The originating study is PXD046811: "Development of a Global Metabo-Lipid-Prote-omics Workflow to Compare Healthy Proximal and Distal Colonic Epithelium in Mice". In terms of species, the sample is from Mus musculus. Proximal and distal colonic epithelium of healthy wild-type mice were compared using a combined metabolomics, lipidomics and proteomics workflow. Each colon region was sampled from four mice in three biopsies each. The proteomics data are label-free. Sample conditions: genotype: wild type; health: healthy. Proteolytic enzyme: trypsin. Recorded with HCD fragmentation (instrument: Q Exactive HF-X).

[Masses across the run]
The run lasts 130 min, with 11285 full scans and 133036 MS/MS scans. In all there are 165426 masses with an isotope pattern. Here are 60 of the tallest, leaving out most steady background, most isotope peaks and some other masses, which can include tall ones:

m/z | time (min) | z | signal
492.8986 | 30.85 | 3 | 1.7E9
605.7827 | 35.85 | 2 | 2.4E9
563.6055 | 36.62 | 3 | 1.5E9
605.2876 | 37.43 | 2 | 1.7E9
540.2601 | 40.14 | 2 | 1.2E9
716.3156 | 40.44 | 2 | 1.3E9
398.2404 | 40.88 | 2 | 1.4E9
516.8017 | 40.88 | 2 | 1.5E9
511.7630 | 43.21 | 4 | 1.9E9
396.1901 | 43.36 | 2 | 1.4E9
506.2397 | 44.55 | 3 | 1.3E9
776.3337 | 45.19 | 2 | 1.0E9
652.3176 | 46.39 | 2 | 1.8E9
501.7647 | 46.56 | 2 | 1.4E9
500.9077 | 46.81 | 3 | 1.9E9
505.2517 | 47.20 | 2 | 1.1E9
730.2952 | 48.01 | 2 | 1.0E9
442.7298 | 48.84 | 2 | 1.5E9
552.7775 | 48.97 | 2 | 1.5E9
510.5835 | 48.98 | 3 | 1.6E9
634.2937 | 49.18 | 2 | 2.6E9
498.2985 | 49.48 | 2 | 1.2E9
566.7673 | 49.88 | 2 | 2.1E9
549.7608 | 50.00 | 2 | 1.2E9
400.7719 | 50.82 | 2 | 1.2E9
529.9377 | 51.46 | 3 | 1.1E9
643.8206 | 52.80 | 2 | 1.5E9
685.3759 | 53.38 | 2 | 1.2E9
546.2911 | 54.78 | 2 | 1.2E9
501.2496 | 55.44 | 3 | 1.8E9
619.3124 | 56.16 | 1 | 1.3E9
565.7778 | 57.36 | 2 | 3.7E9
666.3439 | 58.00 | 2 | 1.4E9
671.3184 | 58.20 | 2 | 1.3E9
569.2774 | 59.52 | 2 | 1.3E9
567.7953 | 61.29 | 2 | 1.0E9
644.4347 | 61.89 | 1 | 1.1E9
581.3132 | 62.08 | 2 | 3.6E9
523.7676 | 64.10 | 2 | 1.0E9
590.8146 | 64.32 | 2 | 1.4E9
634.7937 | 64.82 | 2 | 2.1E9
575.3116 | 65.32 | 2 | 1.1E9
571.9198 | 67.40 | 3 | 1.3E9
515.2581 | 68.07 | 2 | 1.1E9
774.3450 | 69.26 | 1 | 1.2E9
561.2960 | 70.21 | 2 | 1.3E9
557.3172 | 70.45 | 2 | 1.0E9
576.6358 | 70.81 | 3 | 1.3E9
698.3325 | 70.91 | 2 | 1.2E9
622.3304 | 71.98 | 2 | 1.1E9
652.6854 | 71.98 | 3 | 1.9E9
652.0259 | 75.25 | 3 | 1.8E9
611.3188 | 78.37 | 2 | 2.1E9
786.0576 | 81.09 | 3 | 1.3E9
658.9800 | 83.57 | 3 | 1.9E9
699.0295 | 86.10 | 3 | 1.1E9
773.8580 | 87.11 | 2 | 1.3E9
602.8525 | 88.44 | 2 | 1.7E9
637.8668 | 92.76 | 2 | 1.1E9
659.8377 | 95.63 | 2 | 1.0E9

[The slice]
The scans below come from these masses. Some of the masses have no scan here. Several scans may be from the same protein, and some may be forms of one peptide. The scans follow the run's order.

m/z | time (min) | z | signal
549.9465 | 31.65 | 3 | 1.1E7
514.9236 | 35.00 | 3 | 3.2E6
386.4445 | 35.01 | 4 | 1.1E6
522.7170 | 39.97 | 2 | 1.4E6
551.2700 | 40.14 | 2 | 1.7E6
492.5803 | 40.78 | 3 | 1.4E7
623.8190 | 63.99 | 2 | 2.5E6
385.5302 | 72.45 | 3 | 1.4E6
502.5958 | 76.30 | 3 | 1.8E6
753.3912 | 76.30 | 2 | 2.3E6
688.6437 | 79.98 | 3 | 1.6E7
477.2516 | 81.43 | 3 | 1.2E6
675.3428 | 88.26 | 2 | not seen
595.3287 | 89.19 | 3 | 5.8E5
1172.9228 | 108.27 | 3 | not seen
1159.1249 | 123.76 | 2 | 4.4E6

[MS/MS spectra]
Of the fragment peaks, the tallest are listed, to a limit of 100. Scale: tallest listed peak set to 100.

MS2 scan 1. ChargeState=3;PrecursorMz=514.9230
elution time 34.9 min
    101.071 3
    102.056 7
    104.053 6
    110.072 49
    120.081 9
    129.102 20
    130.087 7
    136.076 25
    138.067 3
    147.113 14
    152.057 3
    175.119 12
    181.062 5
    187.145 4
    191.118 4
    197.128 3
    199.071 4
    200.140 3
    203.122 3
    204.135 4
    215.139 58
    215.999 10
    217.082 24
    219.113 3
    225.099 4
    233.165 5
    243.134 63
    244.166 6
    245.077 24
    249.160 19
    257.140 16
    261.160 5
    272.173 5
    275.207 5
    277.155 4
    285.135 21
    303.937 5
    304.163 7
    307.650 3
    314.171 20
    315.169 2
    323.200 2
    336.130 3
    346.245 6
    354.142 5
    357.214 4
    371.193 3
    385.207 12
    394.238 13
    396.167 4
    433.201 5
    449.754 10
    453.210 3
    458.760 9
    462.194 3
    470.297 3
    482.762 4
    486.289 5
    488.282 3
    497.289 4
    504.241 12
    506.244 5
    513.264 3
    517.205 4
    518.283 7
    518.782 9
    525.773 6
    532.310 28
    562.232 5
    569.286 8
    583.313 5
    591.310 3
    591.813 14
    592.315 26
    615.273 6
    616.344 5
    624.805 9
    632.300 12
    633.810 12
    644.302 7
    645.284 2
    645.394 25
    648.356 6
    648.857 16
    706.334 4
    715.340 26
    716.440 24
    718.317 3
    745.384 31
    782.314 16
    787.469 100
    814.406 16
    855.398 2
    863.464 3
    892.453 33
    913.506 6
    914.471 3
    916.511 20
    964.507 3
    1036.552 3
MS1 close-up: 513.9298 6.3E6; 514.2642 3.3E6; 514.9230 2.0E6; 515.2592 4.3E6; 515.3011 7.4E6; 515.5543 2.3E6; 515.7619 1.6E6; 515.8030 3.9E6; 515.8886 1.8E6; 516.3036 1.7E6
Peptide: IYESHVGISSHEGK, near certain, 99%
Source protein: 1,4-alpha-glucan-branching enzyme (Gbe1, Q9D6Y9)
Identified fragments: E immonium at 102.06; H immonium at 110.07; y1-H2O at 129.10; y1-NH3 at 130.09; Y immonium at 136.08; y1 at 147.11; y2 at 204.14; a2 at 249.16; b2 at 277.16; y3-H2O at 315.17; y4-NH3 at 453.21; y10²⁺ at 525.77; y11²⁺ at 569.29; y12-H2O²⁺ at 624.81; y12²⁺ at 633.81; y6 at 644.30; y13-H2O²⁺ at 706.33; y13²⁺ at 715.34; y8 at 814.41
Probably co-isolated: LEAALGEAKK, 2+, precursor 515.30. Ions: b2 at 243.13; y2 at 275.21; b3 at 314.17; y3 at 346.25; b4 at 385.21; y5 at 532.31; y6 at 645.39; y8 at 787.47; y9 at 916.51

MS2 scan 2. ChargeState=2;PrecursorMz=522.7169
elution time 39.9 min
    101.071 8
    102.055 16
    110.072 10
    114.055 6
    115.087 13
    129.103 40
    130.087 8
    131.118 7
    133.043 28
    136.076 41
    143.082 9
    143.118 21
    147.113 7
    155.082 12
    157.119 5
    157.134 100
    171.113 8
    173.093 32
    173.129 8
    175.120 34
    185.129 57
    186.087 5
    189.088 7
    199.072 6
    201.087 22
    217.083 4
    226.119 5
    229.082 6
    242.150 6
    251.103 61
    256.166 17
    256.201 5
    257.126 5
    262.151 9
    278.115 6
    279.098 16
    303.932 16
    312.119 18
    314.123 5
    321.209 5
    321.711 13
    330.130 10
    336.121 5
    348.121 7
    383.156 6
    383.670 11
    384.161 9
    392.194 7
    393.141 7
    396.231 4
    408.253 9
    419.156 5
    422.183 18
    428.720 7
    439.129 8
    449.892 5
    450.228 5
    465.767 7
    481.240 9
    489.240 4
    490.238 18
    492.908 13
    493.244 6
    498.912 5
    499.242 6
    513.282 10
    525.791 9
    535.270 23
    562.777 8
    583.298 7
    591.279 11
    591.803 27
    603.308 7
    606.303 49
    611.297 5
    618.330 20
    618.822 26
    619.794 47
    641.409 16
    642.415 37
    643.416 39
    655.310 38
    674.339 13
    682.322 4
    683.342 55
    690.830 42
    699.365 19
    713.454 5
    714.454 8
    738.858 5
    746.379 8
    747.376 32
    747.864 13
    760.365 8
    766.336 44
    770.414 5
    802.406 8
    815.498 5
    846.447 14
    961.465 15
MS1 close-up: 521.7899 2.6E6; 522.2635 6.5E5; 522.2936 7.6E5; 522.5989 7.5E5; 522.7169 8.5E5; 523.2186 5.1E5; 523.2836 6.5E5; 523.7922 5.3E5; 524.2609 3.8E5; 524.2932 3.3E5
Peptide: DYC[Carbamidomethyl]AIC[Carbamidomethyl]SR, near certain, 99%
Source protein: FHF complex subunit HOOK interacting protein 2A (Fhip2a, Q8CDM8)
Identified fragments: C(cam) immonium at 133.04; Y immonium at 136.08; y1 at 175.12; a2 at 251.10; y2 at 262.15; b2 at 279.10; y6²⁺ at 383.67; y3 at 422.18; b3 at 439.13; y4 at 535.27; y5 at 606.30; y6 at 766.34
Probably co-isolated: ALAAGGYDVEKNNSR, 3+, precursor 522.26. Ions: b2 at 185.13; b3 at 256.17; y4 at 490.24; y5 at 618.33; y6 at 747.38; y7 at 846.45

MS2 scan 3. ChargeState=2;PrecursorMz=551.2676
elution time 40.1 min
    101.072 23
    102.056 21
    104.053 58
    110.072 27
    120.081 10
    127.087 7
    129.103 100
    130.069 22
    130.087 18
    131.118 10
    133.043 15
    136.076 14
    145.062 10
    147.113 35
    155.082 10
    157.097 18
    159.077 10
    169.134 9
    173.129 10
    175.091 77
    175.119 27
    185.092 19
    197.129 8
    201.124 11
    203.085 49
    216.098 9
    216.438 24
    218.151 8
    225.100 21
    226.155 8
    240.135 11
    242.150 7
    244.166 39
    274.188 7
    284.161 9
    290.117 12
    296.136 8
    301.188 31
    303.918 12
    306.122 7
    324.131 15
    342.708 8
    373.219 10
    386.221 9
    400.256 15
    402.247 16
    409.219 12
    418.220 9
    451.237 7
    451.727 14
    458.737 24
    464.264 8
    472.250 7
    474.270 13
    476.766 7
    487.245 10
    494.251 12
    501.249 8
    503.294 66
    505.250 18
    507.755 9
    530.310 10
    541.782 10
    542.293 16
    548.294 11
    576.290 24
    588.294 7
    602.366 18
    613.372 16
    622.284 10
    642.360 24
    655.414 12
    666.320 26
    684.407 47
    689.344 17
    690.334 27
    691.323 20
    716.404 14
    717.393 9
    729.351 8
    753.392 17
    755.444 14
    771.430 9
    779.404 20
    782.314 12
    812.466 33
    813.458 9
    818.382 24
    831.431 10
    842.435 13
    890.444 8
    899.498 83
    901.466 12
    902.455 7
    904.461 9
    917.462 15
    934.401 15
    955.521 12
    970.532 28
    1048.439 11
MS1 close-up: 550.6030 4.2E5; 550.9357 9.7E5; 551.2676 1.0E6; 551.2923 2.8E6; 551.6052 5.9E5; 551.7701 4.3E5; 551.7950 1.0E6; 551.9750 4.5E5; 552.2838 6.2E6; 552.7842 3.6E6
Peptide: SPVETC[Carbamidomethyl]GVPR, very likely, 90%
Source protein: GRB2-associated-binding protein 1 (Gab1, Q9QYY0)
Identified fragments: E immonium at 102.06; C(cam) immonium at 133.04; a2 at 157.10; y1 at 175.12; b2 at 185.09; b3 at 284.16; y9²⁺ at 507.76; y5 at 588.29; y6 at 689.34; y7 at 818.38; y8 at 917.46
Probably co-isolated: RFNSANEDNVTQVR, 3+, precursor 550.60. Ions: y2 at 274.19; y3 at 402.25; b3 at 418.22; y4 at 503.29; b4 at 505.25; b5 at 576.29; y5 at 602.37; b6 at 690.33; y6 at 716.40; y7 at 831.43; b8 at 934.40; b9 at 1048.44

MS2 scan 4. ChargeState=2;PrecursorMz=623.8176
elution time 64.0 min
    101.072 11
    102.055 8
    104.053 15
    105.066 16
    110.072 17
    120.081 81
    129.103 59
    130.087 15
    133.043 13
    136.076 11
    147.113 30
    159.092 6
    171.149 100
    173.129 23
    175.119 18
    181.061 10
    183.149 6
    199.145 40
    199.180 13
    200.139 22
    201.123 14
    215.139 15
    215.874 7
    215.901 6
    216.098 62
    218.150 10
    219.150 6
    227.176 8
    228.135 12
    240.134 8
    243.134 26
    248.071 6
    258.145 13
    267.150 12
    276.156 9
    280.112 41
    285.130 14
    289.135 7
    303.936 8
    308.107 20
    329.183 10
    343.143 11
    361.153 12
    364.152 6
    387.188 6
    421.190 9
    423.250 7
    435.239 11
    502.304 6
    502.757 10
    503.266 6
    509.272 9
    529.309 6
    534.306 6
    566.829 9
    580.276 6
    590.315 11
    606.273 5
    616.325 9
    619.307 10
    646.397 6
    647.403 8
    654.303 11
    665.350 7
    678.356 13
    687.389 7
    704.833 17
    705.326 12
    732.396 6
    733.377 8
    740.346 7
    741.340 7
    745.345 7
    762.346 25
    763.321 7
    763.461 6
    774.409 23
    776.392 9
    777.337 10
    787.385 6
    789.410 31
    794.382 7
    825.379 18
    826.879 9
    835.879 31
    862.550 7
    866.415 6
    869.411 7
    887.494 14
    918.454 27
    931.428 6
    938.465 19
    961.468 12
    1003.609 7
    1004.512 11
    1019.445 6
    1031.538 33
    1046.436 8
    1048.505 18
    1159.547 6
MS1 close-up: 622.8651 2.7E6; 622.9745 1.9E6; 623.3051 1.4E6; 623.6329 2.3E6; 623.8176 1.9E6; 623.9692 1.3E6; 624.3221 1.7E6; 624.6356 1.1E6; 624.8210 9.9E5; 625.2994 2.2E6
Peptide: SQLEGLEESVR, very likely, 90%
Source protein: Plexin-B2 (Plxnb2, B2RXS4)
Identified fragments: Q immonium at 101.07; E immonium at 102.06; y1 at 175.12; b2 at 216.10; b3 at 329.18; y5 at 619.31; y6 at 732.40; b7-NH3 at 740.35; y7 at 789.41; y8 at 918.45; y9 at 1031.54
Probably co-isolated: C[Carbamidomethyl]SLLSASPASVR, 2+, precursor 624.33. Ions: b2 at 248.07; b3 at 361.15; y5 at 529.31; y8 at 774.41; y9 at 887.49

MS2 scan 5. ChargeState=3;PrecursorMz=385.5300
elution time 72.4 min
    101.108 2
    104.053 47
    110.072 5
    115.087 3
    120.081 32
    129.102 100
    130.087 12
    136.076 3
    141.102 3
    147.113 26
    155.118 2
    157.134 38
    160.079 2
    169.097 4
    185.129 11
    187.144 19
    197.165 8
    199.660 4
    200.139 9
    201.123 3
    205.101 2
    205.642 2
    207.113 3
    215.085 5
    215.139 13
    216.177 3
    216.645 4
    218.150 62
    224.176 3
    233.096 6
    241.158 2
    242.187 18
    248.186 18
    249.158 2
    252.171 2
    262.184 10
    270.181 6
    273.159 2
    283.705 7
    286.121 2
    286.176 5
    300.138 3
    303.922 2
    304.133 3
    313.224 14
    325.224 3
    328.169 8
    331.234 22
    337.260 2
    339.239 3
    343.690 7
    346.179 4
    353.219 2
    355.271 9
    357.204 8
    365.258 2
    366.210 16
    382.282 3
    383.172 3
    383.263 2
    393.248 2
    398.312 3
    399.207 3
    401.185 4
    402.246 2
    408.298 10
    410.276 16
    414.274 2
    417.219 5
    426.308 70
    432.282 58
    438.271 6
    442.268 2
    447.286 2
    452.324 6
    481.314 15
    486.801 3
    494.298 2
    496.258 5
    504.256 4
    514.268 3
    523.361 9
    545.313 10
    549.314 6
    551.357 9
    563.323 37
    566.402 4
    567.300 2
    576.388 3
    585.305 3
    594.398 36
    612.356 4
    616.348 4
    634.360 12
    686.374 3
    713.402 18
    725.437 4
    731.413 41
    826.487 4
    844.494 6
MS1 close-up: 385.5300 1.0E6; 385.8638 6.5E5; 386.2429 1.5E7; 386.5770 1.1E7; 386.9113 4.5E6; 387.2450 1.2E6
Peptide: FSSFHFLNR, very likely, 90%
Source protein: Scavenger receptor cysteine-rich domain-containing protein DMBT1 (Dmbt1, Q60997)
Identified fragments: H immonium at 110.07; F immonium at 120.08; a2 at 207.11; b3-H2O at 304.13; y5²⁺ at 343.69; y3 at 402.25; y8²⁺ at 504.26; y4 at 549.31; y5 at 686.37
Probably co-isolated: ALKIPAMTIAK, 3+, precursor 386.24. Ions: y1 at 147.11; b2 at 185.13; y2 at 218.15; b3 at 313.22; y3 at 331.23; b4 at 426.31; y4 at 432.28; b5 at 523.36; y5 at 563.32; b6 at 594.40; y6 at 634.36; b7 at 725.44; y7 at 731.41; b8 at 826.49; y8 at 844.49

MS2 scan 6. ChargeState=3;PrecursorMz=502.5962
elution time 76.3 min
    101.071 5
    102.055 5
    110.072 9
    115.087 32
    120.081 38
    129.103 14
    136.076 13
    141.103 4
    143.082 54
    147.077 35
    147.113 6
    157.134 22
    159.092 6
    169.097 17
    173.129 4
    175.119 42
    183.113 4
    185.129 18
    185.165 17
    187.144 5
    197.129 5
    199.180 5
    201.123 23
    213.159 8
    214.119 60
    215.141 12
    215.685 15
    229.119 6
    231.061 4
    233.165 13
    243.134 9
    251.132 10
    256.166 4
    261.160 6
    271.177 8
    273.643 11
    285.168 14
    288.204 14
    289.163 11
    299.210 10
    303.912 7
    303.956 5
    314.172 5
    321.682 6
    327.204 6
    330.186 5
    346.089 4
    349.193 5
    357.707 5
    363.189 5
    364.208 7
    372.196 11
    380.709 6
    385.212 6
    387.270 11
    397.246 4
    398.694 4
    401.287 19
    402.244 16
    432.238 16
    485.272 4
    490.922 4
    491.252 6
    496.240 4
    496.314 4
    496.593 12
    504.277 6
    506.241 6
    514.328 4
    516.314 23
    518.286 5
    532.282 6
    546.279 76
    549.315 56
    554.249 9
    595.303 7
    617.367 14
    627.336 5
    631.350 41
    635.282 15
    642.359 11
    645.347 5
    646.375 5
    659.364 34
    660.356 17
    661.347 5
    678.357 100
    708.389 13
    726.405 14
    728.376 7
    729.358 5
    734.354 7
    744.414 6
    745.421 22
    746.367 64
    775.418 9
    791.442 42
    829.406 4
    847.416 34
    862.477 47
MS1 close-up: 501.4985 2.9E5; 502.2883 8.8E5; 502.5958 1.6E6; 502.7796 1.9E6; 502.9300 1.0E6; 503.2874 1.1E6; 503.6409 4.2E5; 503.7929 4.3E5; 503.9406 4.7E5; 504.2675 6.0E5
Peptide: RQFNLTDDDLLR, near certain, 99%
Source protein: 1,4-alpha-glucan-branching enzyme (Gbe1, Q9D6Y9)
Identified fragments: Q immonium at 101.07; F immonium at 120.08; y1 at 175.12; y2-NH3 at 271.18; b4²⁺ at 273.64; b2 at 285.17; y2 at 288.20; b5²⁺ at 330.19; DDD internal at 346.09; b6-NH3²⁺ at 372.20; b6²⁺ at 380.71; y3 at 401.29; b3 at 432.24; prec-H2O³⁺ at 496.59; y4 at 516.31; a4 at 518.29; b4 at 546.28; b5 at 659.36; y6 at 746.37; y7-H2O at 829.41; y7 at 847.42
Probably co-isolated: AAALEFLNR, 2+, precursor 502.78. Ions: b2 at 143.08; b3 at 214.12; y2 at 289.16; b4 at 327.20; y3 at 402.24; y4 at 549.32; y5 at 678.36; y6 at 791.44; y7 at 862.48

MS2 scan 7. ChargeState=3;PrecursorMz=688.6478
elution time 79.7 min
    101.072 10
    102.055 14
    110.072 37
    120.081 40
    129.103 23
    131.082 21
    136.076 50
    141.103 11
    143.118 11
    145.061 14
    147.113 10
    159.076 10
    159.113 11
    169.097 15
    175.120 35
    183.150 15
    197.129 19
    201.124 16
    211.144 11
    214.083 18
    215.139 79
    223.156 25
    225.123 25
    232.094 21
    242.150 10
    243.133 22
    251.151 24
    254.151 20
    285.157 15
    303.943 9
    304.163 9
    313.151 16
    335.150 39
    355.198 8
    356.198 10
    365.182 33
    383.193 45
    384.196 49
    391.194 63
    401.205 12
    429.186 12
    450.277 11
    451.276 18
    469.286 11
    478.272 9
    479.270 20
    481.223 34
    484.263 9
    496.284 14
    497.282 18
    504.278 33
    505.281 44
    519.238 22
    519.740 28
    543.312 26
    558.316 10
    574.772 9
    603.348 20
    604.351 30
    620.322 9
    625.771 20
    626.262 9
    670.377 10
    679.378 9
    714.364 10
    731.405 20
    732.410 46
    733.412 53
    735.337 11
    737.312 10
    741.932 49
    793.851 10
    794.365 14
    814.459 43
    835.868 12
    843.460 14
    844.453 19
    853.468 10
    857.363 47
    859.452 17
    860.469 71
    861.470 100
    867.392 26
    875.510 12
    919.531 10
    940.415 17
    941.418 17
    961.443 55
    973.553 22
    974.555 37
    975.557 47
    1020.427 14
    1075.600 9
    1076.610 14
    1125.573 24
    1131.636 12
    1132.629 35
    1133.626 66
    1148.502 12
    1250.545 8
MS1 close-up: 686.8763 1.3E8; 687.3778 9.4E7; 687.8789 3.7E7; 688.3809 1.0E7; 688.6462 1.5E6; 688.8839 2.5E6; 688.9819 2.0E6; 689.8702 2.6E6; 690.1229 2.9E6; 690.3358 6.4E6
Peptide: SGSVFLTSHQYPFYDC[Carbamidomethyl]R, near certain, 99%
Source protein: Plexin-B2 (Plxnb2, B2RXS4)
Identified fragments: Q immonium at 101.07; H immonium at 110.07; F immonium at 120.08; Y immonium at 136.08; b2 at 145.06; y1 at 175.12; b3-H2O at 214.08; b3 at 232.09; b4-H2O at 313.15; y2 at 335.15; y6²⁺ at 429.19; y11²⁺ at 737.31; y12²⁺ at 793.85; y6 at 857.36; y13²⁺ at 867.39; y7 at 1020.43

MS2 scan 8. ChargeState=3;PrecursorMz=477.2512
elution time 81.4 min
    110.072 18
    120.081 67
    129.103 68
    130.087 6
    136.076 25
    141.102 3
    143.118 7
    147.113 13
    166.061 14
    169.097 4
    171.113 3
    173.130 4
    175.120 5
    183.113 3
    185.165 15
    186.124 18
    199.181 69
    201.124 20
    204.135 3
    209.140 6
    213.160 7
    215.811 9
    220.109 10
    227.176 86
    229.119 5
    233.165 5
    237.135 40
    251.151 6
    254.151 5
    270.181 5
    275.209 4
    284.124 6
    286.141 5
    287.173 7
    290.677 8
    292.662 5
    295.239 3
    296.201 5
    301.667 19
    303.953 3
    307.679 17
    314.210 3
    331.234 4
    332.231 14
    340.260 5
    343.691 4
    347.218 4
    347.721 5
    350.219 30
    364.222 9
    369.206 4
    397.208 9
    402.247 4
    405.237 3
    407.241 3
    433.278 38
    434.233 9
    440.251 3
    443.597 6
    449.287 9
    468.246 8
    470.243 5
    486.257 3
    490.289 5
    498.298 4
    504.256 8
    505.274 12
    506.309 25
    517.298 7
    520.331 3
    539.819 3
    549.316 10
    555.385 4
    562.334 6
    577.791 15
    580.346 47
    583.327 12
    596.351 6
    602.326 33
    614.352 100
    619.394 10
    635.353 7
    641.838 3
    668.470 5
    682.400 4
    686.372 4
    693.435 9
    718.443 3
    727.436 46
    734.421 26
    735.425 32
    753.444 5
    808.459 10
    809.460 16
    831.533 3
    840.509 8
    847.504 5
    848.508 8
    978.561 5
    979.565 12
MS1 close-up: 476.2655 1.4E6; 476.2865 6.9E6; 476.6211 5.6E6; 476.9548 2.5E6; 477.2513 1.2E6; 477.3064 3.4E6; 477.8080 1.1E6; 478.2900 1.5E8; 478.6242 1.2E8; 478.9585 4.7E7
Against scan 5, this peptide measures about 275.16 Da heavier. The peaks in common include that scan's y3, y4, y5, y5²⁺ and y8²⁺.
Peptide: FKFSSFHFLNR, very likely, 90%
Source protein: Scavenger receptor cysteine-rich domain-containing protein DMBT1 (Dmbt1, Q60997)
Identified fragments: H immonium at 110.07; F immonium at 120.08; y1 at 175.12; y5²⁺ at 343.69; y3 at 402.25; y8²⁺ at 504.26; y4 at 549.32; y9²⁺ at 577.79; y10²⁺ at 641.84; y5 at 686.37
Probably co-isolated: VHLVGIDIFTGKK, 3+, precursor 476.29. Ions: y1 at 147.11; b2 at 237.14; y2 at 275.21; y3 at 332.23; b3 at 350.22; y4 at 433.28; b4 at 449.29; b5 at 506.31; y5 at 580.35; b6 at 619.39; y6 at 693.44; b7 at 734.42; y7 at 808.46; b8 at 847.50; y9 at 978.56

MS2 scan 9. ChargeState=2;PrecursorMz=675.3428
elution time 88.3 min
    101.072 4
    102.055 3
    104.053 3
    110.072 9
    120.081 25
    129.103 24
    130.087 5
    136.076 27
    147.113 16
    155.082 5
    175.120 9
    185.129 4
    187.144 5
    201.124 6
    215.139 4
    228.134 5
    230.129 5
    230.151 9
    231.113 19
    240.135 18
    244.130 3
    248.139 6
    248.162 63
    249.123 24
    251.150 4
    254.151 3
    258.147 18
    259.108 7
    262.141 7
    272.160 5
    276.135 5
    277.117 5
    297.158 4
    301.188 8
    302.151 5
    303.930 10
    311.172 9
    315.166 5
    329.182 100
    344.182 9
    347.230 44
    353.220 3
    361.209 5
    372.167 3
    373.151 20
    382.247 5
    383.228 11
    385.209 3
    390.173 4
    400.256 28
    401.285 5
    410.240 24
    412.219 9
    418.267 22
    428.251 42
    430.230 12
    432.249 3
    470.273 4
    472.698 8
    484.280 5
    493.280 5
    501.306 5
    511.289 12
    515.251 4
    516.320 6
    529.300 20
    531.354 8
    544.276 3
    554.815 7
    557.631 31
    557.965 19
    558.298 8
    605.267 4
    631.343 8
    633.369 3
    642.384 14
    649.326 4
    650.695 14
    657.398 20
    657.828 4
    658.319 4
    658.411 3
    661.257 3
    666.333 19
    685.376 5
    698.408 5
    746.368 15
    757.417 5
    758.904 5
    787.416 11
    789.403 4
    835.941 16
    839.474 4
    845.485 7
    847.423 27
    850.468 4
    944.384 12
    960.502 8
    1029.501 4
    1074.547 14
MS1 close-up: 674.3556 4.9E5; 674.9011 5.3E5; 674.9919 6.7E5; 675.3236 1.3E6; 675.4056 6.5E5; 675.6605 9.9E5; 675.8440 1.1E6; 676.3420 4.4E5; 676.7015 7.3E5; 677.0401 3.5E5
Relative to scan 6, this peptide measures about 156.10 Da lighter. Recurring here: that scan's y1, y3, y4, y6 and y7. Moved by the same mass: that scan's b3 to 276.14 (b2 here), b4 to 390.17 (b3 here).
Peptide: QFNLTDDDLLR, near certain, 99%
Source protein: 1,4-alpha-glucan-branching enzyme (Gbe1, Q9D6Y9)
Identified fragments: a1 at 101.07; F immonium at 120.08; y1 at 175.12; a2 at 248.14; b2-NH3 at 259.11; b2 at 276.14; b3-H2O at 372.17; b3-NH3 at 373.15; b3 at 390.17; y3 at 401.29; y4 at 516.32; y5 at 631.34; prec-H2O²⁺ at 666.33; y6 at 746.37; y7 at 847.42; y8 at 960.50; y9 at 1074.55

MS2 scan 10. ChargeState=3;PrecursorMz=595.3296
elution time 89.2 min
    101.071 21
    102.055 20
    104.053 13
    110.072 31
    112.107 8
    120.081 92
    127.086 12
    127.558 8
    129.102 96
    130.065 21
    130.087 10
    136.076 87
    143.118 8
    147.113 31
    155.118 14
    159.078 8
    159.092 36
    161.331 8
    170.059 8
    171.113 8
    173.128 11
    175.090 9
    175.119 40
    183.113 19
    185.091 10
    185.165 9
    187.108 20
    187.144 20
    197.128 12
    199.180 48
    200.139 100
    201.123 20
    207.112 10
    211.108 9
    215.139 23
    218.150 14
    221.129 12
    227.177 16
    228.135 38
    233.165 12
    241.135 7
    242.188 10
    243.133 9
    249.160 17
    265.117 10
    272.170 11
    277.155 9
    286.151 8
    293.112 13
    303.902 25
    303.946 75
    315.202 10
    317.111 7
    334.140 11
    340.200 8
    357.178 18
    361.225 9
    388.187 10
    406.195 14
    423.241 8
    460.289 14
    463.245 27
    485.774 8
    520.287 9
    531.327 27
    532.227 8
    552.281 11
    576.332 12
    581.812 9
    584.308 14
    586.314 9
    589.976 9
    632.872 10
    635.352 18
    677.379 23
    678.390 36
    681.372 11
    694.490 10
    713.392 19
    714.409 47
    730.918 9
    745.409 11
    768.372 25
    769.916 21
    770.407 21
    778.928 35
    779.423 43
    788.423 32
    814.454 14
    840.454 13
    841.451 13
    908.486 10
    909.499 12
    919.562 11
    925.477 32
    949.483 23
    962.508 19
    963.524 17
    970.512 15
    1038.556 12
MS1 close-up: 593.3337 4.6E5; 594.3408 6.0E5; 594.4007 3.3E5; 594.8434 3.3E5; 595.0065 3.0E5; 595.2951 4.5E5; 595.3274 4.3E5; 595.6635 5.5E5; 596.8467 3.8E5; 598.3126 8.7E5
Peptide: NLEYLLLHSNQLQAK, near certain, 99%
Source protein: Podocan (Podn, Q7TQ62)
Identified fragments: Q immonium at 101.07; E immonium at 102.06; H immonium at 110.07; y1-H2O at 129.10; y1-NH3 at 130.09; Y immonium at 136.08; y1 at 147.11; a2 at 200.14; y2-NH3 at 201.12; b2-NH3 at 211.11; y2 at 218.15; b2 at 228.14; b3 at 357.18; LEY-H2O internal at 388.19; LEY internal at 406.20; y8²⁺ at 463.25; y10²⁺ at 576.33; y11²⁺ at 632.87; y12²⁺ at 714.41; y13-H2O²⁺ at 769.92; y7-H2O at 770.41; y13²⁺ at 778.93; y7 at 788.42; y8 at 925.48; y9 at 1038.56

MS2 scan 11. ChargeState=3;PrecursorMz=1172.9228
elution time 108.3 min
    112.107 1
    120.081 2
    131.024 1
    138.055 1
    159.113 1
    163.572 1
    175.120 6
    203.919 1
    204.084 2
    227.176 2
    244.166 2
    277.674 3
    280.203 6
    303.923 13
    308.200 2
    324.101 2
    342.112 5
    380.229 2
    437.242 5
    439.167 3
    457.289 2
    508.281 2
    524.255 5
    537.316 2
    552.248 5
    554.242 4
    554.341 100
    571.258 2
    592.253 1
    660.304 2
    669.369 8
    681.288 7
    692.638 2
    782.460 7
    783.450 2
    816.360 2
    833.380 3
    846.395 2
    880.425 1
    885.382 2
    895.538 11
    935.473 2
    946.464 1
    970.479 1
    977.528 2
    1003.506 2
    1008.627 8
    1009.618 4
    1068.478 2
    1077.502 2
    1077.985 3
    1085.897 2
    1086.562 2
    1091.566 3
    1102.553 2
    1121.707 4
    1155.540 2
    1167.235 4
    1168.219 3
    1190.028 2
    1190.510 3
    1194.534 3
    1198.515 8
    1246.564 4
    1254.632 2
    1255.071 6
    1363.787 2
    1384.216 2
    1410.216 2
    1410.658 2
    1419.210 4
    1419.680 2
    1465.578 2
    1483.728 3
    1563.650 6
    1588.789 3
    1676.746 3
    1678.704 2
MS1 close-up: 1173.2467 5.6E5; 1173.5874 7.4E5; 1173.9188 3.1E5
Peptide: C[Pyro-carbamidomethyl]TPPIEASQC[Carbamidomethyl]HEAVLTDNFNQLLLLDPPGKR, toss-up, 40%
Source protein: Plexin-B2 (Plxnb2, B2RXS4), if the peptide is right
Identified fragments: F immonium at 120.08; y1 at 175.12; LL internal at 227.18; y5²⁺ at 277.67; PPI internal at 308.20; b3-H2O at 324.10; b3 at 342.11; PPGK internal at 380.23; PPIE internal at 437.24; b4 at 439.17; y4 at 457.29; PPIEA internal at 508.28; a5 at 524.26; y5-NH3 at 537.32; b5 at 552.25; y5 at 554.34; y6 at 669.37; b6 at 681.29; y7 at 782.46; y8 at 895.54; y17²⁺ at 977.53; y9 at 1008.63; b19-H2O²⁺ at 1068.48; y29³⁺ at 1091.57; y10 at 1121.71; prec-NH3³⁺ at 1167.24; b21²⁺ at 1198.52; b22-NH3²⁺ at 1246.56; b22²⁺ at 1255.07; y12 at 1363.79; y25-NH3²⁺ at 1410.22; b14 at 1563.65; b15 at 1676.75

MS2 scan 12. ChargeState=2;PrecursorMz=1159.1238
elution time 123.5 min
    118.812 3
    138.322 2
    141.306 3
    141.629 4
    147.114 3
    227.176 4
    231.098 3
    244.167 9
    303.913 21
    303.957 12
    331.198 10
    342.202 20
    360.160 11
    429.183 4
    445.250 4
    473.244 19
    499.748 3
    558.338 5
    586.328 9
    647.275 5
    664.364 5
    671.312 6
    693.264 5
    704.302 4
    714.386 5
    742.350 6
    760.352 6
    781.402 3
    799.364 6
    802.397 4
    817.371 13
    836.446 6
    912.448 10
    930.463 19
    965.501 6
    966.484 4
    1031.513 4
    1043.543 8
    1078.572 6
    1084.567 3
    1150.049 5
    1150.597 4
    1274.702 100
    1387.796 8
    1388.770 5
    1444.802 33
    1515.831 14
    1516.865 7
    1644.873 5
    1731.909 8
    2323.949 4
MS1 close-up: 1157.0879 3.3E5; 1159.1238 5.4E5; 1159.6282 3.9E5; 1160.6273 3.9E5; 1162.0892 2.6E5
Peptide: LIDMLSEAGLPVIEATSFVSPK, near certain, 99%
Source protein: Hydroxymethylglutaryl-CoA lyase, mitochondrial (Hmgcl, P38060)
Identified fragments: y1 at 147.11; b2 at 227.18; y2 at 244.17; y3 at 331.20; b3 at 342.20; IDM internal at 360.16; a4 at 445.25; b4 at 473.24; b5 at 586.33; y6 at 664.36; y14-NH3²⁺ at 714.39; b7 at 802.40; y8 at 836.45; b9-H2O at 912.45; b9 at 930.46; y9 at 965.50; b10 at 1043.54; y10 at 1078.57; prec-NH3²⁺ at 1150.60; y12 at 1274.70; y13 at 1387.80; y14 at 1444.80; y15 at 1515.83; y16 at 1644.87; y17 at 1731.91

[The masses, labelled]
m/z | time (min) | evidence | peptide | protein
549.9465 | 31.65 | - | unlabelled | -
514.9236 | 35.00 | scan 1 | IYESHVGISSHEGK | Gbe1
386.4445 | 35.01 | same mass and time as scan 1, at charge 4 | IYESHVGISSHEGK | Gbe1
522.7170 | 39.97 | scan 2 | DYC[Carbamidomethyl]AIC[Carbamidomethyl]SR | Fhip2a
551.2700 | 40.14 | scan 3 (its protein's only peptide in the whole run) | SPVETC[Carbamidomethyl]GVPR | Gab1 (rests on one peptide)
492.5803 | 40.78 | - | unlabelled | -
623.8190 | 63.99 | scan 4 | SQLEGLEESVR | Plxnb2
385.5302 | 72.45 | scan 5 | FSSFHFLNR | Dmbt1
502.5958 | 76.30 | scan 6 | RQFNLTDDDLLR | Gbe1
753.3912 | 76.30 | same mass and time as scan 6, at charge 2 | RQFNLTDDDLLR | Gbe1
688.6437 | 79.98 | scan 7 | SGSVFLTSHQYPFYDC[Carbamidomethyl]R | Plxnb2
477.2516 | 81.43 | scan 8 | FKFSSFHFLNR | Dmbt1
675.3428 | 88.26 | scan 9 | QFNLTDDDLLR | Gbe1
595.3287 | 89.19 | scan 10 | NLEYLLLHSNQLQAK | Podn
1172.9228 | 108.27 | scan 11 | C[Pyro-carbamidomethyl]TPPIEASQC[Carbamidomethyl]HEAVLTDNFNQLLLLDPPGKR (only a guess) | Plxnb2, if the peptide is right
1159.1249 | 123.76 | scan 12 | LIDMLSEAGLPVIEATSFVSPK | Hmgcl

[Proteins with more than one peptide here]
- Scans 1, 6 and 9: 3 peptides of 1,4-alpha-glucan-branching enzyme (Gbe1, Q9D6Y9). These scans cover residues 199-212 and 565-576 of its 702 residues.
- Scans 4 and 7: 2 peptides of Plexin-B2 (Plxnb2, B2RXS4). These scans cover residues 602-618 and 1240-1250 of its 1842 residues. Scan 11 may belong here too.
- Scans 5 and 8: 2 peptides of Scavenger receptor cysteine-rich domain-containing protein DMBT1 (Dmbt1, Q60997). These scans cover residues 1960-1970 of its 2085 residues.